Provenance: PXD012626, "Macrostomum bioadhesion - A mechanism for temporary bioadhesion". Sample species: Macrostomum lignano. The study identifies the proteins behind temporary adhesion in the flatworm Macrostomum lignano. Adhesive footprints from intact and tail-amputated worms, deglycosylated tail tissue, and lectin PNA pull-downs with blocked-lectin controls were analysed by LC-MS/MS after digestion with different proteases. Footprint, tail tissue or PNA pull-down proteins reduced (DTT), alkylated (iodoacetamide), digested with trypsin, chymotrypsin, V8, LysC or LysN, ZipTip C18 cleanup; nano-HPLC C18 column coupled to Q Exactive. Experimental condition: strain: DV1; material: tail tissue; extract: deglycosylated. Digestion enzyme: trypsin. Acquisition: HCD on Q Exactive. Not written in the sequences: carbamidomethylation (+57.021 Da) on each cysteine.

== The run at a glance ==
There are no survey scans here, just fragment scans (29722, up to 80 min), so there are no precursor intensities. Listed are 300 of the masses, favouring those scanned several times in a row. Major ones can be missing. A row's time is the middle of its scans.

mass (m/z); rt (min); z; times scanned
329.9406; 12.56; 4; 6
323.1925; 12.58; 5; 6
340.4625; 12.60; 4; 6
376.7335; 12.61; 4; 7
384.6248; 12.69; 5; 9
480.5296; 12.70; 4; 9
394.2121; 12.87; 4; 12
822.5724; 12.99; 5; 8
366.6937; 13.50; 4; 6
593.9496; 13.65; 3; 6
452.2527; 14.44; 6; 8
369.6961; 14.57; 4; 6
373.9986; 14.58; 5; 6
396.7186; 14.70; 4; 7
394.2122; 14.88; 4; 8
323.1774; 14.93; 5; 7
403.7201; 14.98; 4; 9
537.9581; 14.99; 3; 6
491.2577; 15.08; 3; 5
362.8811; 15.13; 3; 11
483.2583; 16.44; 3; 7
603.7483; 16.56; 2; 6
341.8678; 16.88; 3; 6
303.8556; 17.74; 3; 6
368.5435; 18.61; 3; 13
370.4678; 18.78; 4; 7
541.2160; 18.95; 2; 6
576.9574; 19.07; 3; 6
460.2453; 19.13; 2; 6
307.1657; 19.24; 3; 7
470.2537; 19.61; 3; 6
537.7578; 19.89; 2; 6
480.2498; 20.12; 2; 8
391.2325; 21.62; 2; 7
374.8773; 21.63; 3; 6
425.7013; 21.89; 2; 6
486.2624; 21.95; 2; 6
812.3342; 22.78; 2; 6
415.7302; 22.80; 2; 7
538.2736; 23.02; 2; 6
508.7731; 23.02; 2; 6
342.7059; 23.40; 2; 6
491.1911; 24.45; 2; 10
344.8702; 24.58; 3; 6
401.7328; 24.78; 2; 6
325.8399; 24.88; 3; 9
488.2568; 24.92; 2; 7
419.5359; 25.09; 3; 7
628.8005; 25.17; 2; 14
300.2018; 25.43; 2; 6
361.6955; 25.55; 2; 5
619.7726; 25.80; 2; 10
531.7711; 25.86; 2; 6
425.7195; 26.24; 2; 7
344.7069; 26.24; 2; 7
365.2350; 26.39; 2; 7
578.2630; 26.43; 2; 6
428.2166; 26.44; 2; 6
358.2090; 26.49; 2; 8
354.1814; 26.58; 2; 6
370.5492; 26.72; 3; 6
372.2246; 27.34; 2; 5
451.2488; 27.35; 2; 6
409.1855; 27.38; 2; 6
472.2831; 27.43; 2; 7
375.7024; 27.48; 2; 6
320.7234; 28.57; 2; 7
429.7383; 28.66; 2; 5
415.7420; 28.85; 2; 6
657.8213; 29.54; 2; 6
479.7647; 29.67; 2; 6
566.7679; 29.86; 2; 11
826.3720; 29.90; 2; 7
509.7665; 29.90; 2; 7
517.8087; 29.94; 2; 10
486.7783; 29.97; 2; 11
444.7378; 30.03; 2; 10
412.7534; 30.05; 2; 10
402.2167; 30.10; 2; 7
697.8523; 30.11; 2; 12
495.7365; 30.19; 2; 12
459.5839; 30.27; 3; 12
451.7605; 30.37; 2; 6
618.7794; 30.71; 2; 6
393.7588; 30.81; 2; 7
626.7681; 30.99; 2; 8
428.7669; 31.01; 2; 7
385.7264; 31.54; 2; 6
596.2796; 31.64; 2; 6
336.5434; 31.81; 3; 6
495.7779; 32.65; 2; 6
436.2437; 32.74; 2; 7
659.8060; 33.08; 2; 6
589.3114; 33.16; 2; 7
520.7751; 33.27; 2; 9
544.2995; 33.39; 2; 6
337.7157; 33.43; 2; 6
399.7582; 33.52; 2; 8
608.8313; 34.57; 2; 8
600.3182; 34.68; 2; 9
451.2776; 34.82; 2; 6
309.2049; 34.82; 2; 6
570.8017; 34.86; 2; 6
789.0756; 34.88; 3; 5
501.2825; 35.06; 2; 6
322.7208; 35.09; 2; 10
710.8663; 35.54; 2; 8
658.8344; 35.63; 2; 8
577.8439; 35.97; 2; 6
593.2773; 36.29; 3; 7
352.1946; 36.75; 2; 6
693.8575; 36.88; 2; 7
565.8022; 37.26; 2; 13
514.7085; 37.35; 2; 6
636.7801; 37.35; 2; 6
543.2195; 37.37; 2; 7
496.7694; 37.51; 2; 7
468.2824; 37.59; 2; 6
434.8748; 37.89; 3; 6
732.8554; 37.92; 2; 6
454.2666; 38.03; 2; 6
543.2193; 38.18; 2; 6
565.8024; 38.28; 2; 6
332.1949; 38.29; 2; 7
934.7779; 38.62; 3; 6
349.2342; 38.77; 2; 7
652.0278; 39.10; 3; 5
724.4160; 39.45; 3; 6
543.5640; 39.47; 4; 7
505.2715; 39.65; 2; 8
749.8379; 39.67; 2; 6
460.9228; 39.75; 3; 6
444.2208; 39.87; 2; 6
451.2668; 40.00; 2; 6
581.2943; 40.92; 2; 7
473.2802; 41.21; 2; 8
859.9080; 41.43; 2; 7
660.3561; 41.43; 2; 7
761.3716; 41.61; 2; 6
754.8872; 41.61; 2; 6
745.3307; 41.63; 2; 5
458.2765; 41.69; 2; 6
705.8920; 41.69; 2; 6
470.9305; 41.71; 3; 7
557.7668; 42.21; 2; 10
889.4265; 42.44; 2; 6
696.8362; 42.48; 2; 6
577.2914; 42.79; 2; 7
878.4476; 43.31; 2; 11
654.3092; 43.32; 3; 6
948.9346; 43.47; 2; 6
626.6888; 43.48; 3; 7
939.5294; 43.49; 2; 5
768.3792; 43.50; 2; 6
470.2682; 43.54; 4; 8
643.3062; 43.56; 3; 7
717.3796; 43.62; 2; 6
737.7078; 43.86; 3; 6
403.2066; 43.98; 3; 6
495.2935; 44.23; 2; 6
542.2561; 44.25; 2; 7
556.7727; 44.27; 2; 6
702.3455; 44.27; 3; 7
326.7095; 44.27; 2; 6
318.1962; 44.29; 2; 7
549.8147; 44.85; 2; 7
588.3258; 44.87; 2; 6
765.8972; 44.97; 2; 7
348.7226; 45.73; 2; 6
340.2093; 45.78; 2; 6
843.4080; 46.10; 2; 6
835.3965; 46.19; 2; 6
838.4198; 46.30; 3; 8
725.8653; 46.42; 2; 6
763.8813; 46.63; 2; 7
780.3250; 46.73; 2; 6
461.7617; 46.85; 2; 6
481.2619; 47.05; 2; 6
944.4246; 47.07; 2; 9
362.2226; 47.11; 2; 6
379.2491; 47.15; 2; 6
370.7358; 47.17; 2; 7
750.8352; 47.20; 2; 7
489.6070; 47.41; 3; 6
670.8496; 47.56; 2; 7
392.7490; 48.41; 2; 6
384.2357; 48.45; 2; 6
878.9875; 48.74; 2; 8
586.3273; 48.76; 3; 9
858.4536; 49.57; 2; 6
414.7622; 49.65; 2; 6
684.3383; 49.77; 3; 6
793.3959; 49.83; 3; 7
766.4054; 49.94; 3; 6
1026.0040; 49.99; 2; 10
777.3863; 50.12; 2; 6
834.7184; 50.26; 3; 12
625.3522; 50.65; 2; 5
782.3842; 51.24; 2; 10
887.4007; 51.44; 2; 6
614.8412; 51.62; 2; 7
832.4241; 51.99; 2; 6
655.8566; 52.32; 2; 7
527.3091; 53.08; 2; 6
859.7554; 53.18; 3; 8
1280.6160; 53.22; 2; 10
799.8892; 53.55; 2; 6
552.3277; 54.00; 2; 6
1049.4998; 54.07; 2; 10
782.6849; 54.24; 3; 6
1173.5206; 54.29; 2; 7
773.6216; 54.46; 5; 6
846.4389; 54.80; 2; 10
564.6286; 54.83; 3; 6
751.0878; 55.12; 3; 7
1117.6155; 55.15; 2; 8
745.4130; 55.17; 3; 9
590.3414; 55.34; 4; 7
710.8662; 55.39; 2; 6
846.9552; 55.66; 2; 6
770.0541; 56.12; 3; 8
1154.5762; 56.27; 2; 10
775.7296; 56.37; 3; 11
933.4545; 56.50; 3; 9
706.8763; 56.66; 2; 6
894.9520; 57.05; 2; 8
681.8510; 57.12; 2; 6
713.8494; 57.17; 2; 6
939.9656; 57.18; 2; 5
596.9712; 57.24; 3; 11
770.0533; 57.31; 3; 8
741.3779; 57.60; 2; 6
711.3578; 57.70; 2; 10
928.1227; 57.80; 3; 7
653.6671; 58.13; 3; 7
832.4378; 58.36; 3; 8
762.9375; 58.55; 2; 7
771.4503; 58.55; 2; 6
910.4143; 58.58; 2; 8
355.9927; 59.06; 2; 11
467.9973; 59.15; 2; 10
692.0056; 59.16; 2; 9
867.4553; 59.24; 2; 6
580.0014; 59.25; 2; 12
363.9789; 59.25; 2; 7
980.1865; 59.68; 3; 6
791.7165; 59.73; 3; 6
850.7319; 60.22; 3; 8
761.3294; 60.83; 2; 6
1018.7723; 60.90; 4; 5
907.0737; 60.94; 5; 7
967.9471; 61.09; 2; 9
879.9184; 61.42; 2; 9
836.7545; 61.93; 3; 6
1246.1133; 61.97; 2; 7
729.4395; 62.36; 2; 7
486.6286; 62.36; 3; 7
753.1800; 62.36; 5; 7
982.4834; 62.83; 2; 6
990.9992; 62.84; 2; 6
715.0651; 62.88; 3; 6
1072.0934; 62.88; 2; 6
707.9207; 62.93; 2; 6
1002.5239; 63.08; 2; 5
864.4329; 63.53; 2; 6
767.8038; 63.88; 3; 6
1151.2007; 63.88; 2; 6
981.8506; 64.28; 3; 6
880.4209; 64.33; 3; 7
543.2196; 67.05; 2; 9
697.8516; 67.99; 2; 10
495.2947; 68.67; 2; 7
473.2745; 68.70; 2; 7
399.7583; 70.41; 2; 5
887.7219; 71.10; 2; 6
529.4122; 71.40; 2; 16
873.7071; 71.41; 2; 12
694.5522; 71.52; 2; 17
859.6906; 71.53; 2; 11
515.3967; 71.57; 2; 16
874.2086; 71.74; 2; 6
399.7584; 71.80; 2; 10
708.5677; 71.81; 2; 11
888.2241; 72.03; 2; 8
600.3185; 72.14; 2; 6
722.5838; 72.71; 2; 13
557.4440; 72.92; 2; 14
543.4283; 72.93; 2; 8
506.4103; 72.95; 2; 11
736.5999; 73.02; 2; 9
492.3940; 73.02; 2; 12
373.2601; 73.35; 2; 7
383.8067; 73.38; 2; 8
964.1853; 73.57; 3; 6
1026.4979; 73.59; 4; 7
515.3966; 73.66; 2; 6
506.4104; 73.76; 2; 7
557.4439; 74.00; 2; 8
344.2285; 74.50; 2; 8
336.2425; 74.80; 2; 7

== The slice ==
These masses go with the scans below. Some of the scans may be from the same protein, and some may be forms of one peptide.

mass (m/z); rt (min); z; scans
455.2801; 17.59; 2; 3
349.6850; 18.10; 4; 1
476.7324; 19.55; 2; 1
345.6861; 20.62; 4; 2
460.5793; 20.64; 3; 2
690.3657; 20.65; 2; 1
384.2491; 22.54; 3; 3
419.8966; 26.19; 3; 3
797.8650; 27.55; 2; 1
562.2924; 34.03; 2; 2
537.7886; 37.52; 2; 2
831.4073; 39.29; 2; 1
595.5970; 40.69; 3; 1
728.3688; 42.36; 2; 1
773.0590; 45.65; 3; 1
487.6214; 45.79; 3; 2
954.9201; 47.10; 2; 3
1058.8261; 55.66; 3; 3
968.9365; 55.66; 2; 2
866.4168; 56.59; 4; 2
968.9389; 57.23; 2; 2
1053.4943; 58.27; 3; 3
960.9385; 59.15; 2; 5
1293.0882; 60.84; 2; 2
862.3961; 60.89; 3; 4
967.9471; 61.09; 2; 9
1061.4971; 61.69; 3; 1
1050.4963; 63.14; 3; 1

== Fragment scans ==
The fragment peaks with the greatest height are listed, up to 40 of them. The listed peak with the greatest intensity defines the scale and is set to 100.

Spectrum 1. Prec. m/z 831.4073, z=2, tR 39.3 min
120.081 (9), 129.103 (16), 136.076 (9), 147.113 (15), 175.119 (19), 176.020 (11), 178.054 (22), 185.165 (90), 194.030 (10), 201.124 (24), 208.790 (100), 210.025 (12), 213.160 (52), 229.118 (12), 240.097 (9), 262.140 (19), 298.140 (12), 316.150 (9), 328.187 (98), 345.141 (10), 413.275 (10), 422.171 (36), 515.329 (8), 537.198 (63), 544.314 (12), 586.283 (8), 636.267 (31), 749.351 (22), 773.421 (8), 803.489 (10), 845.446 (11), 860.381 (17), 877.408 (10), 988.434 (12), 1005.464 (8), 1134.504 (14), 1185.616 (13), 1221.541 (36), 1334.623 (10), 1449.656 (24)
Candidate: LVDLSEQQLVDCDK
Chance of being right: 0.99
From: Pept_C1 domain-containing protein (A0A1I8IVL0)
Peak labels: 129.103 [y1-H2O], 147.113 [y1], 185.165 [a2], 201.124 [LS internal], 213.160 [b2], 229.118 [DL internal], 262.140 [y2], 298.140 [DLS-H2O internal], 316.150 [DLS internal], 328.187 [b3], 345.141 [SEQ internal], 422.171 [y3], 537.198 [y4], 636.267 [y5], 749.351 [y6], 860.381 [y7-NH3], 877.408 [y7], 988.434 [y8-NH3], 1005.464 [y8], 1134.504 [y9], 1221.541 [y10], 1334.623 [y11], 1449.656 [y12]

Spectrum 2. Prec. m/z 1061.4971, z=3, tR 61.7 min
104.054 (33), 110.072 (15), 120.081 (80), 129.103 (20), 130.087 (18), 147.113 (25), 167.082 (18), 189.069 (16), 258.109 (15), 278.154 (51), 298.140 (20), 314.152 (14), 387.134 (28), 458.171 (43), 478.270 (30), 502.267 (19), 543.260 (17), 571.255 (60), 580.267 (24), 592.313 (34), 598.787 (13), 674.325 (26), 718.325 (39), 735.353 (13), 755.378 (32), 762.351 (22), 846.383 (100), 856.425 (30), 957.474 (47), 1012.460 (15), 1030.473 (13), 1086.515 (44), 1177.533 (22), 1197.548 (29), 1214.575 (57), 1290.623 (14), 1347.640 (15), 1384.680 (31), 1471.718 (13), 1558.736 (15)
Candidate: CPEALFQPSFLGM[Oxidation]ESSGIQETTYNSIMK picked at isotope +1
Chance of being right: 0.99
From: a variant or close relative of Actin (BOX15_Mlig032221g1, A0A267GD08)
Peak labels: 104.054 [M immonium], 120.081 [F immonium], 129.103 [y1-H2O], 130.087 [y1-NH3], 147.113 [y1], 258.109 [QE internal], 278.154 [y2], 298.140 [PEA internal], 387.134 [b3], 458.171 [b4], 478.270 [y4], 502.267 [PSFLG internal], 543.260 [a5], 571.255 [b5], 592.313 [y5], 598.787 [y10-H2O^2], 718.325 [b6], 755.378 [y6], 846.383 [b7], 856.425 [y7], 957.474 [y8], 1012.460 [b9-H2O], 1030.473 [b9], 1086.515 [y9], 1177.533 [b10], 1197.548 [y10-NH3], 1214.575 [y10], 1290.623 [b11], 1347.640 [b12], 1384.680 [y12], 1471.718 [y13], 1558.736 [y14]

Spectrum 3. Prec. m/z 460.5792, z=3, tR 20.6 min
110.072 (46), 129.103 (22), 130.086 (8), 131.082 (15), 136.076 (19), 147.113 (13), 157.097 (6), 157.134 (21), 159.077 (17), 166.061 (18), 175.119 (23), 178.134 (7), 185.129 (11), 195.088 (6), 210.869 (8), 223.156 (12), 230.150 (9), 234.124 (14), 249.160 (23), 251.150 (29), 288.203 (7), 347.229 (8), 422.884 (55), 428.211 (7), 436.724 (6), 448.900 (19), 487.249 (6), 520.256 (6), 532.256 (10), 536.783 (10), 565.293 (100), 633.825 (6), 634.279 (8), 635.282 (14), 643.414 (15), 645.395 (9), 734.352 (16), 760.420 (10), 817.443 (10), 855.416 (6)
Candidate: LHGVTPSRPMER
Chance of being right: 0.99
From: Large ribosomal subunit protein eL34 (A0A1I8HWV5)
Peak labels: 110.072 [H immonium], 175.119 [y1], 223.156 [a2], 251.150 [b2], 422.884 [y11^3], 428.211 [y7-NH3^2], 436.724 [y7^2], 487.249 [y8^2], 532.256 [y4], 536.783 [y9^2], 565.293 [y10^2], 633.825 [y11^2], 855.416 [y7-NH3]

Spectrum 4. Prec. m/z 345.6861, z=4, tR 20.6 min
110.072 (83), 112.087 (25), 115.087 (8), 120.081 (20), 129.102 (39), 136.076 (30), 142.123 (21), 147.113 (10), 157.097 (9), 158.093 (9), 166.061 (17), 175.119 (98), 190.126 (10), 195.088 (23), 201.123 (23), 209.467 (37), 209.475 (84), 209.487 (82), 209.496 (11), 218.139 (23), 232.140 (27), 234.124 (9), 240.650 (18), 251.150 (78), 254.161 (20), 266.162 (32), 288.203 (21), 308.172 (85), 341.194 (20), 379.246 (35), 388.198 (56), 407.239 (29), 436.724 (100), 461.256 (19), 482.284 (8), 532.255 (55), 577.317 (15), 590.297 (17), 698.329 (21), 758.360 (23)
Same neutral mass as scan 3, at another charge and at about the same time. Recurring here: scan 3's b2, y1, y4 and y7^2.
Candidate: LHGVTPSRPMER
Chance of being right: 0.99
From: Large ribosomal subunit protein eL34 (A0A1I8HWV5)
Peak labels: 110.072 [H immonium], 112.087 [R-NH3 immonium], 129.102 [GV-CO internal], 157.097 [GV internal], 158.093 [y1-NH3], 175.119 [y1], 195.088 [HG internal], 201.123 [VT internal], 251.150 [b2], 254.161 [RP internal], 308.172 [b3], 341.194 [PSR internal], 379.246 [a4], 388.198 [y6^2], 407.239 [b4], 436.724 [y7^2], 532.255 [y4], 698.329 [PSRPME internal], 758.360 [y6-NH3]

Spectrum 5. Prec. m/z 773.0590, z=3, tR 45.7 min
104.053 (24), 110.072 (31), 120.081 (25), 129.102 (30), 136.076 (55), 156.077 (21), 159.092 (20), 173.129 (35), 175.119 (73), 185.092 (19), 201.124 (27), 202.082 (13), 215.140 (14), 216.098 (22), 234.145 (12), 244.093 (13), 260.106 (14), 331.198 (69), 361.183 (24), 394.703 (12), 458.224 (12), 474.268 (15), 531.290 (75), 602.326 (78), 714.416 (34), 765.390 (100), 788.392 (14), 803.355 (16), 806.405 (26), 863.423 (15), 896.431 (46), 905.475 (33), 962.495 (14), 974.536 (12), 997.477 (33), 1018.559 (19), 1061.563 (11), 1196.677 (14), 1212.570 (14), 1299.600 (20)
Candidate: KDLYANTVLSGGTTMYAGIADR
Chance of being right: 0.99
From: a variant or close relative of Actin (BOX15_Mlig032221g1, A0A267GD08)
Peak labels: 104.053 [M immonium], 136.076 [Y immonium], 173.129 [TV-CO internal], 175.119 [y1], 201.124 [TV internal], 202.082 [SGG internal], 216.098 [NT internal], 361.183 [y3], 394.703 [b7-H2O^2], 474.268 [y4], 531.290 [y5], 602.326 [y6], 765.390 [y7], 788.392 [b7-H2O], 806.405 [b7], 896.431 [y8], 905.475 [b8], 997.477 [y9], 1018.559 [b9], 1212.570 [y12], 1299.600 [y13]

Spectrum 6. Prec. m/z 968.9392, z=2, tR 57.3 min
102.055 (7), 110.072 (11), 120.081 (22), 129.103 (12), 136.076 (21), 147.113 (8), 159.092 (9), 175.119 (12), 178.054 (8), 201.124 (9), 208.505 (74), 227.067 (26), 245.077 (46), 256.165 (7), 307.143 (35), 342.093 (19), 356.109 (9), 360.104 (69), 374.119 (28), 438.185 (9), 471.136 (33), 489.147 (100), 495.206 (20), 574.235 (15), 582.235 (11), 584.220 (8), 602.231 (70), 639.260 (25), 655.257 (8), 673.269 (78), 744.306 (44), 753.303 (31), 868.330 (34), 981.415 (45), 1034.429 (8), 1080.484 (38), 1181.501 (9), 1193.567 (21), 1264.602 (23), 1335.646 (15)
Candidate: [Acetyl]-SDEDIAALVIDNGSGMCK
Chance of being right: 0.99
From: a variant or close relative of Actin (BOX15_Mlig032221g1, A0A267GD08)
Peak labels: 102.055 [a1], 129.103 [y1-H2O], 147.113 [y1], 227.067 [b2-H2O], 245.077 [b2], 256.165 [IAA internal], 307.143 [y2], 342.093 [DED-H2O internal], 356.109 [b3-H2O], 360.104 [DED internal], 374.119 [b3], 438.185 [y3], 471.136 [b4-H2O], 489.147 [b4], 495.206 [y4], 574.235 [a5], 582.235 [y5], 584.220 [b5-H2O], 602.231 [b5], 639.260 [y6], 655.257 [b6-H2O], 673.269 [b6], 744.306 [b7], 753.303 [y7], 868.330 [y8], 981.415 [y9], 1080.484 [y10], 1193.567 [y11], 1264.602 [y12], 1335.646 [y13]

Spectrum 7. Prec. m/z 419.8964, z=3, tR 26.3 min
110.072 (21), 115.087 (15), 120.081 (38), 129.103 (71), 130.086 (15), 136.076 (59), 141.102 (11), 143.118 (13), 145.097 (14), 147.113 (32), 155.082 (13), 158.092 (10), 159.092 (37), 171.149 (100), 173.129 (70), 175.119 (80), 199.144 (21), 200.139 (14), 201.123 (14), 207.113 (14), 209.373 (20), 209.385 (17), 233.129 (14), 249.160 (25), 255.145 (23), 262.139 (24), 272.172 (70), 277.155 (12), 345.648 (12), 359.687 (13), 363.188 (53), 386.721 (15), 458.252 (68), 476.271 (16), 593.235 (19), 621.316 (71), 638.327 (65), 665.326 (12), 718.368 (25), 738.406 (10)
Candidate: KKEPGPYWPR
Chance of being right: 0.99
From: CS domain-containing protein (BOX15_Mlig002275g3, A0A267DLZ7)
Peak labels: 129.103 [b2^2], 136.076 [Y immonium], 155.082 [PG internal], 158.092 [y1-NH3], 159.092 [W immonium], 175.119 [y1], 255.145 [y2-NH3], 272.172 [y2], 359.687 [y5^2], 458.252 [y3], 621.316 [y4], 718.368 [y5]

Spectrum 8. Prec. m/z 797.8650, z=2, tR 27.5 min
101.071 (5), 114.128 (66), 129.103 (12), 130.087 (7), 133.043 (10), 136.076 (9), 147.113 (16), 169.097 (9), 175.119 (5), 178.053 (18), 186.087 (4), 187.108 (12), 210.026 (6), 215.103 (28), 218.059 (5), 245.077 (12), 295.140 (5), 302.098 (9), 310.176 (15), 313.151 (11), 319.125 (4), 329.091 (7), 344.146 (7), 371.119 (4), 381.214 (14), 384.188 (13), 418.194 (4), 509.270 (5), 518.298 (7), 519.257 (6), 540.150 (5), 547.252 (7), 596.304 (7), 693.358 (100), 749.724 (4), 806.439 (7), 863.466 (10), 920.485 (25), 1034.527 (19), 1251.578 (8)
Candidate: VDEGCNGGLPSQAYK
Chance of being right: 0.99
From: Pept_C1 domain-containing protein (A0A1I8IVL0)
Peak labels: 101.071 [Q immonium], 129.103 [y1-H2O], 130.087 [y1-NH3], 133.043 [C(cam) immonium], 136.076 [Y immonium], 147.113 [y1], 187.108 [a2], 215.103 [b2], 218.059 [GC internal], 245.077 [DE internal], 295.140 [PSQ-H2O internal], 302.098 [DEG internal], 310.176 [y2], 313.151 [PSQ internal], 344.146 [b3], 381.214 [y3], 384.188 [PSQA internal], 509.270 [y4], 547.252 [PSQAY internal], 596.304 [y5], 693.358 [y6], 806.439 [y7], 863.466 [y8], 920.485 [y9], 1034.527 [y10], 1251.578 [y12]

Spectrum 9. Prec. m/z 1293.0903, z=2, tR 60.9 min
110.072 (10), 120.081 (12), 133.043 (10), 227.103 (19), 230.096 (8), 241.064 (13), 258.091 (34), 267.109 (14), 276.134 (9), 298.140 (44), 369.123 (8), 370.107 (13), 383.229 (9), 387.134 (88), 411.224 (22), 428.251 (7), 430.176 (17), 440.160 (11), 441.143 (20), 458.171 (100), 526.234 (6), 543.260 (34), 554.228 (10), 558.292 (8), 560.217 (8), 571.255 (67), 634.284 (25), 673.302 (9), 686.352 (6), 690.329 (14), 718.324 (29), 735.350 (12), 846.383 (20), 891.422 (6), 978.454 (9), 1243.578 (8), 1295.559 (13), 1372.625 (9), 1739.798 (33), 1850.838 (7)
Candidate: CPEALFQPSFLGMESSGIHETTF
Chance of being right: 0.90
From: Actin (BOX15_Mlig032221g1, A0A267GD08)
Peak labels: 110.072 [H immonium], 120.081 [F immonium], 133.043 [a1], 227.103 [PE internal], 230.096 [a2], 258.091 [b2], 267.109 [HE internal], 276.134 [FQ internal], 298.140 [PEA internal], 369.123 [b3-H2O], 387.134 [b3], 411.224 [PEAL internal], 430.176 [a4], 440.160 [b4-H2O], 458.171 [b4], 543.260 [a5], 558.292 [PEALF internal], 571.255 [b5], 634.284 [y5], 686.352 [PEALFQ internal], 690.329 [a6], 718.324 [b6], 846.383 [b7], 891.422 [y8], 978.454 [y9], 1295.559 [y12], 1739.798 [y16], 1850.838 [y17-NH3]

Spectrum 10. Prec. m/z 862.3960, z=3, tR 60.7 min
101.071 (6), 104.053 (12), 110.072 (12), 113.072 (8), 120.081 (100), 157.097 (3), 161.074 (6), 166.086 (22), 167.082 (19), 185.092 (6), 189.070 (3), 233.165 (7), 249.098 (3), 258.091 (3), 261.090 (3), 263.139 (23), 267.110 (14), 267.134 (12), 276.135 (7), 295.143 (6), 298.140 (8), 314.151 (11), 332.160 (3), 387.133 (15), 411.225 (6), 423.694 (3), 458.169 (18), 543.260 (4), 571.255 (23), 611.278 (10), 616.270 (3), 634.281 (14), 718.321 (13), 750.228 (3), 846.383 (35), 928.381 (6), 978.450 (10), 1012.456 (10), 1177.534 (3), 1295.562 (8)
The same neutral mass as scan 9, at another charge and at about the same time. Recurring here: scan 9's b3, b4, b5, b6, b7, y5, y9 and y12.
Candidate: CPEALFQPSFLGMESSGIHETTF
Chance of being right: 0.99
From: Actin (BOX15_Mlig032221g1, A0A267GD08)
Peak labels: 101.071 [Q immonium], 104.053 [M immonium], 110.072 [H immonium], 120.081 [F immonium], 157.097 [PS-CO internal], 161.074 [GM-CO internal], 166.086 [y1], 167.082 [PS-H2O internal], 185.092 [PS internal], 189.070 [GM internal], 249.098 [HE-H2O internal], 258.091 [b2], 261.090 [ME internal], 267.110 [HE internal], 267.134 [y2], 276.135 [FQ internal], 298.140 [PEA internal], 314.151 [PSF-H2O internal], 332.160 [PSF internal], 387.133 [b3], 411.225 [PEAL internal], 458.169 [b4], 543.260 [a5], 571.255 [b5], 616.270 [y5-H2O], 634.281 [y5], 718.321 [b6], 846.383 [b7], 978.450 [y9], 1012.456 [b9-H2O], 1177.534 [b10], 1295.562 [y12]

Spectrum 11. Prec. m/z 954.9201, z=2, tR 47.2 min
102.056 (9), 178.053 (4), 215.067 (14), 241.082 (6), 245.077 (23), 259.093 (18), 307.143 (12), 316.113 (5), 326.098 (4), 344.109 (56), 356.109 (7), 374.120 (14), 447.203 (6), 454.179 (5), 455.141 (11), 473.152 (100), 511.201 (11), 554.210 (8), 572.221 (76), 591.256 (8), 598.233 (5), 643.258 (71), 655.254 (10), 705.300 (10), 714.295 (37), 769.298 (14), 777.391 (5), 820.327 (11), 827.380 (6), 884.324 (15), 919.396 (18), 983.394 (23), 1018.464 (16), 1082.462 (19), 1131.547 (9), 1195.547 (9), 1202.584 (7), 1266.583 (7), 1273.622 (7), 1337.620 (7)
Candidate: [Acetyl]-GDEEVAALVVDNGSGM[Oxidation]CK
Chance of being right: 0.99
From: Actin (BOX15_Mlig032221g1, A0A267GD08)
Peak labels: 102.056 [E immonium], 215.067 [b2], 241.082 [EE-H2O internal], 245.077 [DE internal], 259.093 [EE internal], 307.143 [y2], 316.113 [a3], 326.098 [b3-H2O], 344.109 [b3], 356.109 [DEE-H2O internal], 374.120 [DEE internal], 447.203 [y4-CH4SO], 454.179 [y3], 455.141 [b4-H2O], 473.152 [b4], 511.201 [y4], 554.210 [b5-H2O], 572.221 [b5], 591.256 [y6-CH4SO], 598.233 [y5], 643.258 [b6], 655.254 [y6], 705.300 [y7-CH4SO], 714.295 [b7], 769.298 [y7], 820.327 [y8-CH4SO], 827.380 [b8], 884.324 [y8], 919.396 [y9-CH4SO], 983.394 [y9], 1018.464 [y10-CH4SO], 1082.462 [y10], 1131.547 [y11-CH4SO], 1195.547 [y11], 1202.584 [y12-CH4SO], 1266.583 [y12], 1273.622 [y13-CH4SO], 1337.620 [y13]

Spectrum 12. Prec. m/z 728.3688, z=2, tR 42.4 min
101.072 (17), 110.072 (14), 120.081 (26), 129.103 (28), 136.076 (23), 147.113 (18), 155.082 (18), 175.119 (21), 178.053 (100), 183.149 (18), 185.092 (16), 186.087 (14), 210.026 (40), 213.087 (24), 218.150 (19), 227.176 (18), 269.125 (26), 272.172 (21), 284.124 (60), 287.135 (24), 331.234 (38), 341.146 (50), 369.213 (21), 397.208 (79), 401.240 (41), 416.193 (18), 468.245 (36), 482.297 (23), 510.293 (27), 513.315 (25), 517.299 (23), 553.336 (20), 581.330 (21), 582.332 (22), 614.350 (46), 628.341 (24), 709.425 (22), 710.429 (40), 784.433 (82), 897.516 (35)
Candidate: MSPDQLGVDLQPR
Chance of being right: 0.99
From: Electron transfer flavoprotein subunit beta (BOX15_Mlig000536g2, A0A267F3C7)
Peak labels: 101.072 [Q immonium], 175.119 [y1], 272.172 [y2], 513.315 [y4], 628.341 [y5], 784.433 [y7], 897.516 [y8]

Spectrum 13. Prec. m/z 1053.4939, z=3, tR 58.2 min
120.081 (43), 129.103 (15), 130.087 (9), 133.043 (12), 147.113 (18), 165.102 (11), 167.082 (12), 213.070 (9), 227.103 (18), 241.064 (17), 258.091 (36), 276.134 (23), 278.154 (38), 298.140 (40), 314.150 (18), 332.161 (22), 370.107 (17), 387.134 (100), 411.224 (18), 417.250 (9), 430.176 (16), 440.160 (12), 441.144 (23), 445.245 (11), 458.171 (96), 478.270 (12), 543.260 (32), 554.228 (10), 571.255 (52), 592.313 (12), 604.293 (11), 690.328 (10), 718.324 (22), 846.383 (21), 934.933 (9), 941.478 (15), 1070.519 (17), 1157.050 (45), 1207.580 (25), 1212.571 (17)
Compared with scan 10, this peptide measures about 573.29 Da heavier. Recurring here: that scan's b2, b3, b4, b5, b6 and b7. Moved by the same mass: that scan's y5 to 1207.580 (y10 here).
Candidate: CPEALFQPSFLGMESSGIHETTFNSIMK
Chance of being right: 0.99
From: Actin (BOX15_Mlig032221g1, A0A267GD08)
Peak labels: 120.081 [F immonium], 129.103 [y1-H2O], 130.087 [y1-NH3], 133.043 [a1], 147.113 [y1], 227.103 [PE internal], 258.091 [b2], 276.134 [FQ internal], 278.154 [y2], 298.140 [PEA internal], 314.150 [PSF-H2O internal], 332.161 [PSF internal], 387.134 [b3], 411.224 [PEAL internal], 430.176 [a4], 440.160 [b4-H2O], 445.245 [PSFL internal], 458.171 [b4], 478.270 [y4], 543.260 [a5], 571.255 [b5], 592.313 [y5], 604.293 [y10^2], 690.328 [a6], 718.324 [b6], 846.383 [b7], 934.933 [y17^2], 941.478 [y8], 1070.519 [y9], 1157.050 [y21^2], 1207.580 [y10], 1212.571 [y22-NH3^2]

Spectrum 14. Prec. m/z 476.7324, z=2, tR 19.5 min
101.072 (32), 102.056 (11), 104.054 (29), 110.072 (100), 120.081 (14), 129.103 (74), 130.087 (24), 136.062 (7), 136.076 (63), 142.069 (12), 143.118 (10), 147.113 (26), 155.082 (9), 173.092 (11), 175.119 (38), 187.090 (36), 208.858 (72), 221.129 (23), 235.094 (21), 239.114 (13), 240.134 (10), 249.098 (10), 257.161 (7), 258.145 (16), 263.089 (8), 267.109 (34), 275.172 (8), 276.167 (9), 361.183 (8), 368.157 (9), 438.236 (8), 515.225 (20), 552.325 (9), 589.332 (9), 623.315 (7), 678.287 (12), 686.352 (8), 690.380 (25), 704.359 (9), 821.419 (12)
Candidate: MMQSEKAK
Chance of being right: 0.55
Peak labels: 101.072 [Q immonium], 102.056 [E immonium], 104.054 [M immonium], 129.103 [y1-H2O], 130.087 [y1-NH3], 147.113 [y1], 235.094 [a2], 263.089 [b2], 690.380 [y6], 821.419 [y7]

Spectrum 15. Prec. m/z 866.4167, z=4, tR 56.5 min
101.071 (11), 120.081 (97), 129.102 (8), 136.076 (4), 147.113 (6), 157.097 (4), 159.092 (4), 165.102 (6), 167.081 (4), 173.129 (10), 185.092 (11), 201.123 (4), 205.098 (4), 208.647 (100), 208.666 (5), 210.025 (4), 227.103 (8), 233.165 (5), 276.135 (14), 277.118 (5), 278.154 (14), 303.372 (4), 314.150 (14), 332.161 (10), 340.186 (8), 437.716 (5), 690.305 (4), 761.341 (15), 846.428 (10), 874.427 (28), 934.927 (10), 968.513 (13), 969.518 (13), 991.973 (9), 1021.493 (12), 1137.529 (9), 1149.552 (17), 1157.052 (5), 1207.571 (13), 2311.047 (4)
Candidate: FRCPEALFQPSFLGMESSGIHETTFNSIMK picked at isotope +1
Chance of being right: 0.90
From: Actin (BOX15_Mlig032221g1, A0A267GD08)
Peak labels: 101.071 [Q immonium], 120.081 [F immonium], 129.102 [y1-H2O], 147.113 [y1], 157.097 [PS-CO internal], 167.081 [PS-H2O internal], 173.129 [SI-CO internal], 185.092 [PS internal], 201.123 [SI internal], 227.103 [PE internal], 276.135 [FQ internal], 278.154 [y2], 314.150 [PSF-H2O internal], 332.161 [PSF internal], 437.716 [b7^2], 690.305 [b5], 761.341 [b6], 846.428 [a7], 874.427 [b7], 934.927 [y17^2], 1021.493 [b8], 1149.552 [b9], 1157.052 [y21^2], 1207.571 [y10]

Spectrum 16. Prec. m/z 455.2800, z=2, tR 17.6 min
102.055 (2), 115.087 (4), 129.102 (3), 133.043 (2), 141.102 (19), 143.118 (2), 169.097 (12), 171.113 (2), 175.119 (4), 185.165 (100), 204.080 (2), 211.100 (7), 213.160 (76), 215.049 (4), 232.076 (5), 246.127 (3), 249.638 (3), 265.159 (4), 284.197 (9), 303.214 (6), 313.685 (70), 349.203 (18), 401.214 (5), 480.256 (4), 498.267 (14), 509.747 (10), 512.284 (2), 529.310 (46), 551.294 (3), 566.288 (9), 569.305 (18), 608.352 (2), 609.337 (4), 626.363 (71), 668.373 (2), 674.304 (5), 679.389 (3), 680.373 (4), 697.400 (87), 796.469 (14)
Candidate: IVAPPERK
Chance of being right: 0.99
From: Actin (BOX15_Mlig032221g1, A0A267GD08)
Peak labels: 102.055 [E immonium], 129.102 [y1-H2O], 141.102 [AP-CO internal], 143.118 [VA-CO internal], 169.097 [AP internal], 171.113 [VA internal], 185.165 [a2], 213.160 [b2], 265.159 [y4^2], 284.197 [b3], 303.214 [y2], 313.685 [y5^2], 349.203 [y6^2], 480.256 [PPER internal], 512.284 [y4-NH3], 529.310 [y4], 608.352 [y5-H2O], 609.337 [y5-NH3], 626.363 [y5], 679.389 [y6-H2O], 680.373 [y6-NH3], 697.400 [y6], 796.469 [y7]

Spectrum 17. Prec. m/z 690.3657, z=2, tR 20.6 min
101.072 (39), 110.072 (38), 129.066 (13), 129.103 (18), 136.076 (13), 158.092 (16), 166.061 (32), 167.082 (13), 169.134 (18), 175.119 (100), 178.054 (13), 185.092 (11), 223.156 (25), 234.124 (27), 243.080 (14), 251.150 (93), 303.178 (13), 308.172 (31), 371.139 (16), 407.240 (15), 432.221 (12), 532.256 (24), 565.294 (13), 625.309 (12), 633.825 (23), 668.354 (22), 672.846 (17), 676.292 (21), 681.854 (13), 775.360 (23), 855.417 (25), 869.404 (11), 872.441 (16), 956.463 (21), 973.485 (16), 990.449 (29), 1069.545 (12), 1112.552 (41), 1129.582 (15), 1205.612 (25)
Same neutral mass as scan 3, in a different charge state and at about the same time. Shared peaks include that scan's b2, y1, y4, y10^2 and y11^2.
Candidate: LHGVTPSRPMER
Chance of being right: 0.99
From: Large ribosomal subunit protein eL34 (A0A1I8HWV5)
Peak labels: 110.072 [H immonium], 158.092 [y1-NH3], 167.082 [PS-H2O internal], 175.119 [y1], 185.092 [PS internal], 223.156 [a2], 251.150 [b2], 303.178 [b6^2], 308.172 [b3], 407.240 [b4], 532.256 [y4], 565.294 [y10^2], 625.309 [y11-NH3^2], 633.825 [y11^2], 681.854 [precursor-NH3^2], 855.417 [y7-NH3], 872.441 [y7], 956.463 [y8-NH3], 973.485 [y8], 1112.552 [y10-NH3], 1129.582 [y10], 1205.612 [b11]
Probable second peptide in the scan: EMQSQVEDEQR (2+, m/z 689.80): 432.221 [y3], 676.292 [y5], 775.360 [y6], 990.449 [y8]

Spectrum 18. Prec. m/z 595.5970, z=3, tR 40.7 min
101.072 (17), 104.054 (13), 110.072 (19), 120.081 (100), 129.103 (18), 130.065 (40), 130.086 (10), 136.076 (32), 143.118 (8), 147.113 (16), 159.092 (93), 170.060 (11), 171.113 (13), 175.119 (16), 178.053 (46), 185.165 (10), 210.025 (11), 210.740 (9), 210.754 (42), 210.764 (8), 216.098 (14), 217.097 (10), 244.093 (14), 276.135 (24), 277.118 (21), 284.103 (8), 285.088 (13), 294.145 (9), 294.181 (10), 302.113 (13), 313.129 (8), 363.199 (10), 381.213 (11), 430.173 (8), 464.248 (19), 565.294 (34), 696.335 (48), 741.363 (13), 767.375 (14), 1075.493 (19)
Candidate: unidentified

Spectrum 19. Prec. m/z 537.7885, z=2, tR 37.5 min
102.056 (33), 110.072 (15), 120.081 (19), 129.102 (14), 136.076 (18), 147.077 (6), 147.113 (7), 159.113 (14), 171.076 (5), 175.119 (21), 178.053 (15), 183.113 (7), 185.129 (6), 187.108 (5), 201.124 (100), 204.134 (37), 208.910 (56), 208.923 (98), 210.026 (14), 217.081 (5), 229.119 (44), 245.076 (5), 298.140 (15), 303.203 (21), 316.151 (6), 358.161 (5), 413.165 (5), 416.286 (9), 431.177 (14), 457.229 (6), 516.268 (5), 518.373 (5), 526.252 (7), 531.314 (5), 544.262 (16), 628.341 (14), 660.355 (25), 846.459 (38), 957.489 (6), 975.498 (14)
Candidate: VESVEDLVGK
Chance of being right: 0.99
From: Electron transfer flavoprotein subunit beta (BOX15_Mlig000536g2, A0A267F3C7)
Peak labels: 102.056 [E immonium], 129.102 [y1-H2O], 147.113 [y1], 187.108 [y2-NH3], 201.124 [a2], 204.134 [y2], 217.081 [ES internal], 229.119 [b2], 245.076 [ED internal], 298.140 [b3-H2O], 303.203 [y3], 316.151 [b3], 358.161 [EDL internal], 416.286 [y4], 431.177 [SVED internal], 457.229 [VEDL internal], 516.268 [a5], 526.252 [b5-H2O], 531.314 [y5], 544.262 [b5], 660.355 [y6], 846.459 [y8], 957.489 [y9-H2O], 975.498 [y9]

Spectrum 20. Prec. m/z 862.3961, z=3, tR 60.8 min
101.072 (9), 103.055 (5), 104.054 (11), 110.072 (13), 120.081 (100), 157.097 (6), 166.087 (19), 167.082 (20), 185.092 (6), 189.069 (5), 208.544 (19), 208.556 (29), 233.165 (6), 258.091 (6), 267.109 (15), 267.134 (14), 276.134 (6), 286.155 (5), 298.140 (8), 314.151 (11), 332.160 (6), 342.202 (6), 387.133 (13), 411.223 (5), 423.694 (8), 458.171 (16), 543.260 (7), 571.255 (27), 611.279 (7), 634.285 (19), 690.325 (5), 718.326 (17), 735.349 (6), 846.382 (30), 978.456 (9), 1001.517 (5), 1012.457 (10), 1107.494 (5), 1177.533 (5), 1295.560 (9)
The same precursor as scan 10 and at about the same time. Shared peaks include scan 10's b6, b7, b10, y1, y2, y5, y9 and y12.
Candidate: CPEALFQPSFLGMESSGIHETTF
Chance of being right: 0.99
From: Actin (BOX15_Mlig032221g1, A0A267GD08)
Peak labels: 101.072 [Q immonium], 104.054 [M immonium], 110.072 [H immonium], 120.081 [F immonium], 157.097 [PS-CO internal], 166.087 [y1], 167.082 [PS-H2O internal], 185.092 [PS internal], 189.069 [GM internal], 258.091 [b2], 267.109 [HE internal], 267.134 [y2], 276.134 [FQ internal], 298.140 [PEA internal], 314.151 [PSF-H2O internal], 332.160 [PSF internal], 387.133 [b3], 411.223 [PEAL internal], 458.171 [b4], 543.260 [a5], 571.255 [b5], 634.285 [y5], 690.325 [a6], 718.326 [b6], 846.382 [b7], 978.456 [y9], 1012.457 [b9-H2O], 1107.494 [y10], 1177.533 [b10], 1295.560 [y12]

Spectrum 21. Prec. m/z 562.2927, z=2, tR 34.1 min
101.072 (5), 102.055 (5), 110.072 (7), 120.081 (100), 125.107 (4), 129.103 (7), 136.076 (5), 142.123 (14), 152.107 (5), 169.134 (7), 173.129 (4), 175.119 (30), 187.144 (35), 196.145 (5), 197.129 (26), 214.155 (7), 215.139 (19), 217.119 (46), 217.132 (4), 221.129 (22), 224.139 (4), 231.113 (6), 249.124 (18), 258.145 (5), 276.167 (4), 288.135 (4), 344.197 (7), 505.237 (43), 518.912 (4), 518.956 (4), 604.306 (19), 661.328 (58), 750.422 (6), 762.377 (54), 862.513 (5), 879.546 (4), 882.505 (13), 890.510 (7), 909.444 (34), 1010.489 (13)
Candidate: LTFTGVGGTDR
Chance of being right: 0.99
From: CS domain-containing protein (BOX15_Mlig002275g3, A0A267DLZ7)
Peak labels: 120.081 [F immonium], 175.119 [y1], 187.144 [a2], 197.129 [b2-H2O], 215.139 [b2], 221.129 [TF-CO internal], 231.113 [TF-H2O internal], 249.124 [TF internal], 258.145 [TGV internal], 344.197 [b3-H2O], 505.237 [y5], 604.306 [y6], 661.328 [y7], 762.377 [y8], 909.444 [y9], 1010.489 [y10]

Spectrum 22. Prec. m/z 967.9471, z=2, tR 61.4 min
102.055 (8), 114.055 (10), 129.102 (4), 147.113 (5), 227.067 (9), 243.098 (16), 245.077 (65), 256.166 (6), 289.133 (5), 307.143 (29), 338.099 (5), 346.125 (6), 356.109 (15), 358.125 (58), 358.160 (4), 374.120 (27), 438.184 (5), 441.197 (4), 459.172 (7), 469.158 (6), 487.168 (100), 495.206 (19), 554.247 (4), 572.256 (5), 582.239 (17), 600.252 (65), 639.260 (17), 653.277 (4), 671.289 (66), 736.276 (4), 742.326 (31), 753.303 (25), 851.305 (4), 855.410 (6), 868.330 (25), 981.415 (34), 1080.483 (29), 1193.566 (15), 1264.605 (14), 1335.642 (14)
Candidate: [Acetyl]-AEDEIAALVIDNGSGMCK
Chance of being right: 0.99
From: a variant or close relative of Actin (BOX15_Mlig032221g1, A0A267GD08)
Peak labels: 102.055 [E immonium], 114.055 [b1], 129.102 [y1-H2O], 147.113 [y1], 227.067 [ED-H2O internal], 243.098 [b2], 245.077 [ED internal], 256.166 [IAA internal], 289.133 [y2-H2O], 307.143 [y2], 356.109 [EDE-H2O internal], 358.125 [b3], 358.160 [DEI internal], 374.120 [EDE internal], 438.184 [y3], 459.172 [a4], 469.158 [b4-H2O], 487.168 [b4], 495.206 [y4], 572.256 [a5], 582.239 [y5], 600.252 [b5], 639.260 [y6], 653.277 [b6-H2O], 671.289 [b6], 736.276 [y7-NH3], 742.326 [b7], 753.303 [y7], 851.305 [y8-NH3], 855.410 [b8], 868.330 [y8], 981.415 [y9], 1080.483 [y10], 1193.566 [y11], 1264.605 [y12], 1335.642 [y13]

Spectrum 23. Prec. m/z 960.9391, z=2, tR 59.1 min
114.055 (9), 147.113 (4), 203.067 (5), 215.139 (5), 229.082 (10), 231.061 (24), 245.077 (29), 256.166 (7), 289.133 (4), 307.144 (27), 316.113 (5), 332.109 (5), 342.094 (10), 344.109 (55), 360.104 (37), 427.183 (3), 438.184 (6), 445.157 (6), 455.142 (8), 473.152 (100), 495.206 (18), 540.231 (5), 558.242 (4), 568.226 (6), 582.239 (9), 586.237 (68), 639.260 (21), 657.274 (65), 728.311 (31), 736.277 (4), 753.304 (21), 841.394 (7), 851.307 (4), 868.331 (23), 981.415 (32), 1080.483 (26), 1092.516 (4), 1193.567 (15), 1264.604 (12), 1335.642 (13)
Candidate: [Acetyl]-ADDEIAALVIDNGSGMCK
Chance of being right: 0.99
From: a variant or close relative of Actin (BOX15_Mlig032221g1, A0A267GD08)
Peak labels: 114.055 [b1], 147.113 [y1], 203.067 [DD-CO internal], 229.082 [b2], 231.061 [DD internal], 245.077 [DE internal], 256.166 [IAA internal], 289.133 [y2-H2O], 307.144 [y2], 316.113 [a3], 342.094 [DDE-H2O internal], 344.109 [b3], 360.104 [DDE internal], 438.184 [y3], 445.157 [a4], 455.142 [b4-H2O], 473.152 [b4], 495.206 [y4], 558.242 [a5], 568.226 [b5-H2O], 582.239 [y5], 586.237 [b5], 639.260 [y6], 657.274 [b6], 728.311 [b7], 736.277 [y7-NH3], 753.304 [y7], 841.394 [b8], 851.307 [y8-NH3], 868.331 [y8], 981.415 [y9], 1080.483 [y10], 1193.567 [y11], 1264.604 [y12], 1335.642 [y13]

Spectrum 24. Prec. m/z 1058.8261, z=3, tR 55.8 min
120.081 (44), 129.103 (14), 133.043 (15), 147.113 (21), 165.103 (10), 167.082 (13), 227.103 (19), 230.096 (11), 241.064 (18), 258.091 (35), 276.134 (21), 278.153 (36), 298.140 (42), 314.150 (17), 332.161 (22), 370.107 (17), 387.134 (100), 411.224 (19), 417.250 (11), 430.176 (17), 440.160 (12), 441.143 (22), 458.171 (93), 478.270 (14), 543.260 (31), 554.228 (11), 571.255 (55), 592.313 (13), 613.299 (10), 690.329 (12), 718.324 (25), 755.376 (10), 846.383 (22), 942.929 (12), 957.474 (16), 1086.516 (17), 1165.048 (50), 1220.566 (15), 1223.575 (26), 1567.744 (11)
Candidate: CPEALFQPSFLGMESSGIHETTYNSIMK
Chance of being right: 0.99
From: a variant or close relative of Actin (BOX15_Mlig032221g1, A0A267GD08)
Peak labels: 120.081 [F immonium], 129.103 [y1-H2O], 133.043 [a1], 147.113 [y1], 227.103 [PE internal], 230.096 [a2], 258.091 [b2], 276.134 [FQ internal], 278.153 [y2], 298.140 [PEA internal], 314.150 [PSF-H2O internal], 332.161 [PSF internal], 387.134 [b3], 411.224 [PEAL internal], 430.176 [a4], 440.160 [b4-H2O], 458.171 [b4], 478.270 [y4], 543.260 [a5], 571.255 [b5], 592.313 [y5], 690.329 [a6], 718.324 [b6], 755.376 [y6], 846.383 [b7], 942.929 [y17^2], 957.474 [y8], 1086.516 [y9], 1165.048 [y21^2], 1220.566 [y22-NH3^2], 1223.575 [y10], 1567.744 [y14]

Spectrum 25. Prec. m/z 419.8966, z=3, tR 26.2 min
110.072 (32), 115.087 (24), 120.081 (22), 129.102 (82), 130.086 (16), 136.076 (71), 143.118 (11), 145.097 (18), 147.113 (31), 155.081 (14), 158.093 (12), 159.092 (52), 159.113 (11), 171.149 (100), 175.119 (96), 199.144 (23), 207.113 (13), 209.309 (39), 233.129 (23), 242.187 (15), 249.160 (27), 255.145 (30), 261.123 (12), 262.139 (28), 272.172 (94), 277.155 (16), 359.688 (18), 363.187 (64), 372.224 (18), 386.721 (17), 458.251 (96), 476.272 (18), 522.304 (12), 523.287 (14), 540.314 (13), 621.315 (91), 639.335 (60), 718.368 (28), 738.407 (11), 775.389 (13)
The same precursor as scan 7 and at about the same time. The peaks in common include that scan's b2^2, y1, y2, y3, y4, y5 and y5^2.
Candidate: KKEPGPYWPR
Chance of being right: 0.99
From: CS domain-containing protein (BOX15_Mlig002275g3, A0A267DLZ7)
Peak labels: 129.102 [b2^2], 136.076 [Y immonium], 155.081 [PG internal], 158.093 [y1-NH3], 159.092 [W immonium], 175.119 [y1], 233.129 [PY-CO internal], 255.145 [y2-NH3], 261.123 [PY internal], 272.172 [y2], 359.688 [y5^2], 458.251 [y3], 522.304 [b5-H2O], 523.287 [b5-NH3], 540.314 [b5], 621.315 [y4], 718.368 [y5], 775.389 [y6]

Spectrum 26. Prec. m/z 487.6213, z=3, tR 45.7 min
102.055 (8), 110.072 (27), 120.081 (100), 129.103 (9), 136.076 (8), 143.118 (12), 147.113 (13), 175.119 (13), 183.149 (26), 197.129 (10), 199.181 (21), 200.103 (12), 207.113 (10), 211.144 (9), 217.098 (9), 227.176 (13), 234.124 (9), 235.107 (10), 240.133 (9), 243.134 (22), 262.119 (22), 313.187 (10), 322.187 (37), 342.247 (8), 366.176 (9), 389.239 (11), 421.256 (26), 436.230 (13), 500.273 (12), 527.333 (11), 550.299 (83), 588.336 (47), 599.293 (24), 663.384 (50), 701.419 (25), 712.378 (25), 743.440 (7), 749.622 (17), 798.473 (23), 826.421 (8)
Candidate: AIHVEIPLAQLEK
Chance of being right: 0.99
From: Electron transfer flavoprotein subunit beta (BOX15_Mlig000536g2, A0A267F3C7)
Peak labels: 102.055 [E immonium], 110.072 [H immonium], 129.103 [y1-H2O], 147.113 [y1], 183.149 [IP-CO internal], 200.103 [AQ internal], 211.144 [IP internal], 243.134 [EI internal], 313.187 [LAQ internal], 322.187 [b3], 366.176 [HVE internal], 389.239 [y3], 421.256 [b4], 500.273 [y4-NH3], 550.299 [b5], 588.336 [y5], 663.384 [b6], 701.419 [y6], 798.473 [y7]

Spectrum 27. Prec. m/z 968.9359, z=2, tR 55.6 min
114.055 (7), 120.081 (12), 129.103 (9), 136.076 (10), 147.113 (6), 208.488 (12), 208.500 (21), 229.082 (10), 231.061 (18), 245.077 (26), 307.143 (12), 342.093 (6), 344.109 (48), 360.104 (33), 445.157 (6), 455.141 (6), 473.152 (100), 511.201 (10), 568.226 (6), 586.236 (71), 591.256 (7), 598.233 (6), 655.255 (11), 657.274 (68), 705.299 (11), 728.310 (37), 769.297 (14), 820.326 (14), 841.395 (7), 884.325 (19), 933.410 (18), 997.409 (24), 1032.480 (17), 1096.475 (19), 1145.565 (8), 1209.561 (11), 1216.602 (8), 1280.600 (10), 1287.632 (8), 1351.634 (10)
Against scan 23, the neutral mass is about 15.99 Da heavier. Shared peaks include that scan's b3, b4, b5, b6, b7, b8, y1 and y2. Shifted by that mass: scan 23's y4 to 511.201, y5 to 598.233, y6 to 655.255, y7 to 769.297, y8 to 884.325.
Candidate: [Acetyl]-ADDEIAALVIDNGSGM[Oxidation]CK
Chance of being right: 0.99
From: a variant or close relative of Actin (BOX15_Mlig032221g1, A0A267GD08)
Peak labels: 114.055 [b1], 129.103 [y1-H2O], 147.113 [y1], 229.082 [b2], 231.061 [DD internal], 245.077 [DE internal], 307.143 [y2], 342.093 [DDE-H2O internal], 344.109 [b3], 360.104 [DDE internal], 445.157 [a4], 455.141 [b4-H2O], 473.152 [b4], 511.201 [y4], 568.226 [b5-H2O], 586.236 [b5], 591.256 [y6-CH4SO], 598.233 [y5], 655.255 [y6], 657.274 [b6], 705.299 [y7-CH4SO], 728.310 [b7], 769.297 [y7], 820.326 [y8-CH4SO], 841.395 [b8], 884.325 [y8], 933.410 [y9-CH4SO], 997.409 [y9], 1032.480 [y10-CH4SO], 1096.475 [y10], 1145.565 [y11-CH4SO], 1209.561 [y11], 1216.602 [y12-CH4SO], 1280.600 [y12], 1287.632 [y13-CH4SO], 1351.634 [y13]

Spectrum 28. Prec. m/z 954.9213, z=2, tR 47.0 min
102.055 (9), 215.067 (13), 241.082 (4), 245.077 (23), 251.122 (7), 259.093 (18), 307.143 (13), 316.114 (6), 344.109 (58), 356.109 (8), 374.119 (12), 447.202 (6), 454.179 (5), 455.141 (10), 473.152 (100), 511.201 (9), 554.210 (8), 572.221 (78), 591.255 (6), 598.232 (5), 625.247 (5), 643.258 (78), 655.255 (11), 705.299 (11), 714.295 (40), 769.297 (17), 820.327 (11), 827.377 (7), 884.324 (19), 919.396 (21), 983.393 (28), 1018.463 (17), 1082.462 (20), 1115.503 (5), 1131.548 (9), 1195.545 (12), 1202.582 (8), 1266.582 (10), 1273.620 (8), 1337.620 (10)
Same precursor as scan 11 and at about the same time. Shared peaks include that scan's y6, y7, y8, y9, y10, y11, y12 and y13.
Candidate: [Acetyl]-GDEEVAALVVDNGSGM[Oxidation]CK
Chance of being right: 0.99
From: Actin (BOX15_Mlig032221g1, A0A267GD08)
Peak labels: 102.055 [E immonium], 215.067 [b2], 241.082 [EE-H2O internal], 245.077 [DE internal], 259.093 [EE internal], 307.143 [y2], 316.114 [a3], 344.109 [b3], 356.109 [DEE-H2O internal], 374.119 [DEE internal], 447.202 [y4-CH4SO], 454.179 [y3], 455.141 [b4-H2O], 473.152 [b4], 511.201 [y4], 554.210 [b5-H2O], 572.221 [b5], 591.255 [y6-CH4SO], 598.232 [y5], 625.247 [b6-H2O], 643.258 [b6], 655.255 [y6], 705.299 [y7-CH4SO], 714.295 [b7], 769.297 [y7], 820.327 [y8-CH4SO], 827.377 [b8], 884.324 [y8], 919.396 [y9-CH4SO], 983.393 [y9], 1018.463 [y10-CH4SO], 1082.462 [y10], 1131.548 [y11-CH4SO], 1195.545 [y11], 1202.582 [y12-CH4SO], 1266.582 [y12], 1273.620 [y13-CH4SO], 1337.620 [y13]

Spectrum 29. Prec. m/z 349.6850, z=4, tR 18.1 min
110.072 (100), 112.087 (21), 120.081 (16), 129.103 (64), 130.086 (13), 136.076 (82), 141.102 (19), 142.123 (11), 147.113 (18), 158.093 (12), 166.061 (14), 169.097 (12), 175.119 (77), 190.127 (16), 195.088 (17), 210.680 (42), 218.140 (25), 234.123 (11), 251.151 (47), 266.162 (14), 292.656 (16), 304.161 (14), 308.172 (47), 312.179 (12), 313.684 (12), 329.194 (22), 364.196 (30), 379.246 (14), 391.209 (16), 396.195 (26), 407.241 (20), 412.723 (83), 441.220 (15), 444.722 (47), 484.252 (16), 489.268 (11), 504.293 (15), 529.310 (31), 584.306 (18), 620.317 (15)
Compared with scan 17, this peptide measures about 15.99 Da heavier. Shared peaks include that scan's b2, b3, b4 and y1.
Candidate: LHGVTPSRPM[Oxidation]ER
Chance of being right: 0.98
From: Large ribosomal subunit protein eL34 (A0A1I8HWV5)
Peak labels: 110.072 [H immonium], 112.087 [R-NH3 immonium], 158.093 [y1-NH3], 175.119 [y1], 251.151 [b2], 304.161 [y2], 308.172 [b3], 364.196 [y6-CH4SO^2], 379.246 [a4], 396.195 [y6^2], 407.241 [b4], 412.723 [y7-CH4SO^2], 444.722 [y7^2], 484.252 [y4-CH4SO]

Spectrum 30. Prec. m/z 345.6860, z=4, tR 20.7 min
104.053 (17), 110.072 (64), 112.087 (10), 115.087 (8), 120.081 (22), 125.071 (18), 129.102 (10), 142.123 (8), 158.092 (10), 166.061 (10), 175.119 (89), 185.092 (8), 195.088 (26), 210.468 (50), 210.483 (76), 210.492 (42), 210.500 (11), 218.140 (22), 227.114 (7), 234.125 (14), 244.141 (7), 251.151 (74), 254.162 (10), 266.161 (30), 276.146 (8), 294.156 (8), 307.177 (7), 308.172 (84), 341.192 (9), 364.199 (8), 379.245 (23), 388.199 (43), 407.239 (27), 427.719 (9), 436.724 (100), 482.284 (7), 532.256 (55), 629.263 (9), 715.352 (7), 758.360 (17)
Same precursor as scan 4 and at about the same time. Shared peaks include scan 4's b2, b3, b4, y1, y4, y6^2 and y7^2.
Candidate: LHGVTPSRPMER
Chance of being right: 0.99
From: Large ribosomal subunit protein eL34 (A0A1I8HWV5)
Peak labels: 104.053 [M immonium], 110.072 [H immonium], 112.087 [R-NH3 immonium], 158.092 [y1-NH3], 175.119 [y1], 185.092 [PS internal], 195.088 [HG internal], 244.141 [SR internal], 251.151 [b2], 254.162 [RP internal], 294.156 [HGV internal], 308.172 [b3], 341.192 [PSR internal], 379.245 [a4], 388.199 [y6^2], 407.239 [b4], 427.719 [y7-H2O^2], 436.724 [y7^2], 532.256 [y4], 758.360 [y6-NH3]

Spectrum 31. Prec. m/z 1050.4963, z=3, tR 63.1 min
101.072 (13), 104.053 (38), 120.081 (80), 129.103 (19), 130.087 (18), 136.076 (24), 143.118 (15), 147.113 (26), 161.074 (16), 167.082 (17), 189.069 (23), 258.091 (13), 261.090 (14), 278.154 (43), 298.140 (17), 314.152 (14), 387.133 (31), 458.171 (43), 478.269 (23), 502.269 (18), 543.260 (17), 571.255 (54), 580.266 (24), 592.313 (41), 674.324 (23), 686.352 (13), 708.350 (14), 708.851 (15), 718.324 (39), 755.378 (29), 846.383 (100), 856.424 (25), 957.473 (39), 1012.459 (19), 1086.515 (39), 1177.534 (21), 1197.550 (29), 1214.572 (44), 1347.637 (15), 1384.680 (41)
Candidate: CPEALFQPSFLGMESAGIQETTYNSIMK
Chance of being right: 0.99
From: a variant or close relative of Actin (BOX15_Mlig032221g1, A0A267GD08)
Peak labels: 101.072 [Q immonium], 104.053 [M immonium], 120.081 [F immonium], 129.103 [y1-H2O], 130.087 [y1-NH3], 136.076 [Y immonium], 147.113 [y1], 161.074 [GM-CO internal], 189.069 [GM internal], 258.091 [b2], 261.090 [ME internal], 278.154 [y2], 298.140 [PEA internal], 387.133 [b3], 458.171 [b4], 478.269 [y4], 502.269 [PSFLG internal], 543.260 [a5], 571.255 [b5], 592.313 [y5], 686.352 [PEALFQ internal], 718.324 [b6], 755.378 [y6], 846.383 [b7], 856.424 [y7], 957.473 [y8], 1012.459 [b9-H2O], 1086.515 [y9], 1177.534 [b10], 1197.550 [y10-NH3], 1214.572 [y10], 1347.637 [b12], 1384.680 [y12]

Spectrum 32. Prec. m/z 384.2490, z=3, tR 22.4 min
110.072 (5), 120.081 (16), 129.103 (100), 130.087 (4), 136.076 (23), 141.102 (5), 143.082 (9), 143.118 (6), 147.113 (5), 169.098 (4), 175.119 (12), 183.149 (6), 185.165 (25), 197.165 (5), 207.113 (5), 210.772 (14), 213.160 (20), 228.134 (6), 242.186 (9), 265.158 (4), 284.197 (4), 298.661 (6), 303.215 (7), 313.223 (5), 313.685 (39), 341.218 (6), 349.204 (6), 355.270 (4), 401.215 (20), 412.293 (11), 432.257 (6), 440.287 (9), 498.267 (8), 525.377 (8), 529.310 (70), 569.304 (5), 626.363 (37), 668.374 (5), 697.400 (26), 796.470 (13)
Against scan 16, this peptide measures about 241.18 Da heavier. Shared peaks include that scan's y2, y4, y4^2, y5, y5^2, y6, y6^2 and y7. Moved by the same mass: that scan's b3 to 525.377 (b5 here).
Candidate: IKIVAPPERK
Chance of being right: 0.99
From: Actin (BOX15_Mlig032221g1, A0A267GD08)
Peak labels: 129.103 [y1-H2O], 130.087 [y1-NH3], 141.102 [AP-CO internal], 147.113 [y1], 169.098 [AP internal], 185.165 [IV-CO internal], 213.160 [IV internal], 242.186 [b2], 265.158 [y4^2], 284.197 [IVA internal], 303.215 [y2], 313.685 [y5^2], 349.204 [y6^2], 355.270 [b3], 412.293 [KIVA internal], 432.257 [y3], 525.377 [b5], 529.310 [y4], 626.363 [y5], 697.400 [y6], 796.470 [y7]

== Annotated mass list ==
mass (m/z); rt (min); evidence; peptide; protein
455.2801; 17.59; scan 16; IVAPPERK; Actin (A0A267GD08)
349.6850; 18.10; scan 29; LHGVTPSRPM[Oxidation]ER; Large ribosomal subunit protein eL34 (A0A1I8HWV5)
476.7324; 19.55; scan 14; MMQSEKAK (uncertain); -
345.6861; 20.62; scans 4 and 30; LHGVTPSRPMER; Large ribosomal subunit protein eL34 (A0A1I8HWV5)
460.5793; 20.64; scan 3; LHGVTPSRPMER; Large ribosomal subunit protein eL34 (A0A1I8HWV5)
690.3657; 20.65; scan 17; LHGVTPSRPMER; Large ribosomal subunit protein eL34 (A0A1I8HWV5)
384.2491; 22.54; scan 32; IKIVAPPERK; Actin (A0A267GD08)
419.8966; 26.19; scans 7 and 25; KKEPGPYWPR; CS domain-containing protein (A0A267DLZ7)
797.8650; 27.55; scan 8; VDEGCNGGLPSQAYK; Pept_C1 domain-containing protein (A0A1I8IVL0)
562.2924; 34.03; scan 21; LTFTGVGGTDR; CS domain-containing protein (A0A267DLZ7)
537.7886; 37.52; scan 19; VESVEDLVGK; Electron transfer flavoprotein subunit beta (A0A267F3C7)
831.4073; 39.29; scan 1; LVDLSEQQLVDCDK; Pept_C1 domain-containing protein (A0A1I8IVL0)
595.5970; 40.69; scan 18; no label; -
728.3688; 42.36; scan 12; MSPDQLGVDLQPR; Electron transfer flavoprotein subunit beta (A0A267F3C7)
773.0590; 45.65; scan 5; KDLYANTVLSGGTTMYAGIADR; a variant or close relative of Actin (A0A267GD08)
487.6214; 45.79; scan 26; AIHVEIPLAQLEK; Electron transfer flavoprotein subunit beta (A0A267F3C7)
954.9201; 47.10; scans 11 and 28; [Acetyl]-GDEEVAALVVDNGSGM[Oxidation]CK; Actin (A0A267GD08)
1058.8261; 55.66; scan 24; CPEALFQPSFLGMESSGIHETTYNSIMK; a variant or close relative of Actin (A0A267GD08)
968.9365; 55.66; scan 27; [Acetyl]-ADDEIAALVIDNGSGM[Oxidation]CK; a variant or close relative of Actin (A0A267GD08)
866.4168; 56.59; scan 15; FRCPEALFQPSFLGMESSGIHETTFNSIMK picked at isotope +1; Actin (A0A267GD08)
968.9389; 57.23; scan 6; [Acetyl]-SDEDIAALVIDNGSGMCK; a variant or close relative of Actin (A0A267GD08)
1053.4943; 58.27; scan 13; CPEALFQPSFLGMESSGIHETTFNSIMK; Actin (A0A267GD08)
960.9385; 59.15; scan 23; [Acetyl]-ADDEIAALVIDNGSGMCK; a variant or close relative of Actin (A0A267GD08)
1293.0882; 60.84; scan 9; CPEALFQPSFLGMESSGIHETTF; Actin (A0A267GD08)
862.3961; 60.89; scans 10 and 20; CPEALFQPSFLGMESSGIHETTF; Actin (A0A267GD08)
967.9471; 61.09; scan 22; [Acetyl]-AEDEIAALVIDNGSGMCK; a variant or close relative of Actin (A0A267GD08)
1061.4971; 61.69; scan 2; CPEALFQPSFLGM[Oxidation]ESSGIQETTYNSIMK picked at isotope +1; a variant or close relative of Actin (A0A267GD08)
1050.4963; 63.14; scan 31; CPEALFQPSFLGMESAGIQETTYNSIMK; a variant or close relative of Actin (A0A267GD08)

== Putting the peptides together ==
- Scans 1 and 8: 2 peptides of Pept_C1 domain-containing protein (A0A1I8IVL0). These scans cover residues 997-1025 of its 1166 residues.
- Scans 2, 5, 6, 9, 10, 11, 13, 15, 16, 20, 22, 23, 24, 27, 28, 31 and 32: 13 peptides of Actin (BOX15_Mlig032221g1, A0A267GD08) or of its close relatives.
- Scans 7, 21 and 25: 2 peptides of CS domain-containing protein (BOX15_Mlig002275g3, A0A267DLZ7). These scans cover residues 48-58 and 91-100 of its 202 residues.
- Scans 12, 19 and 26: 3 peptides of Electron transfer flavoprotein subunit beta (BOX15_Mlig000536g2, A0A267F3C7). These scans cover residues 99-111, 224-236 and 254-263 of its 271 residues.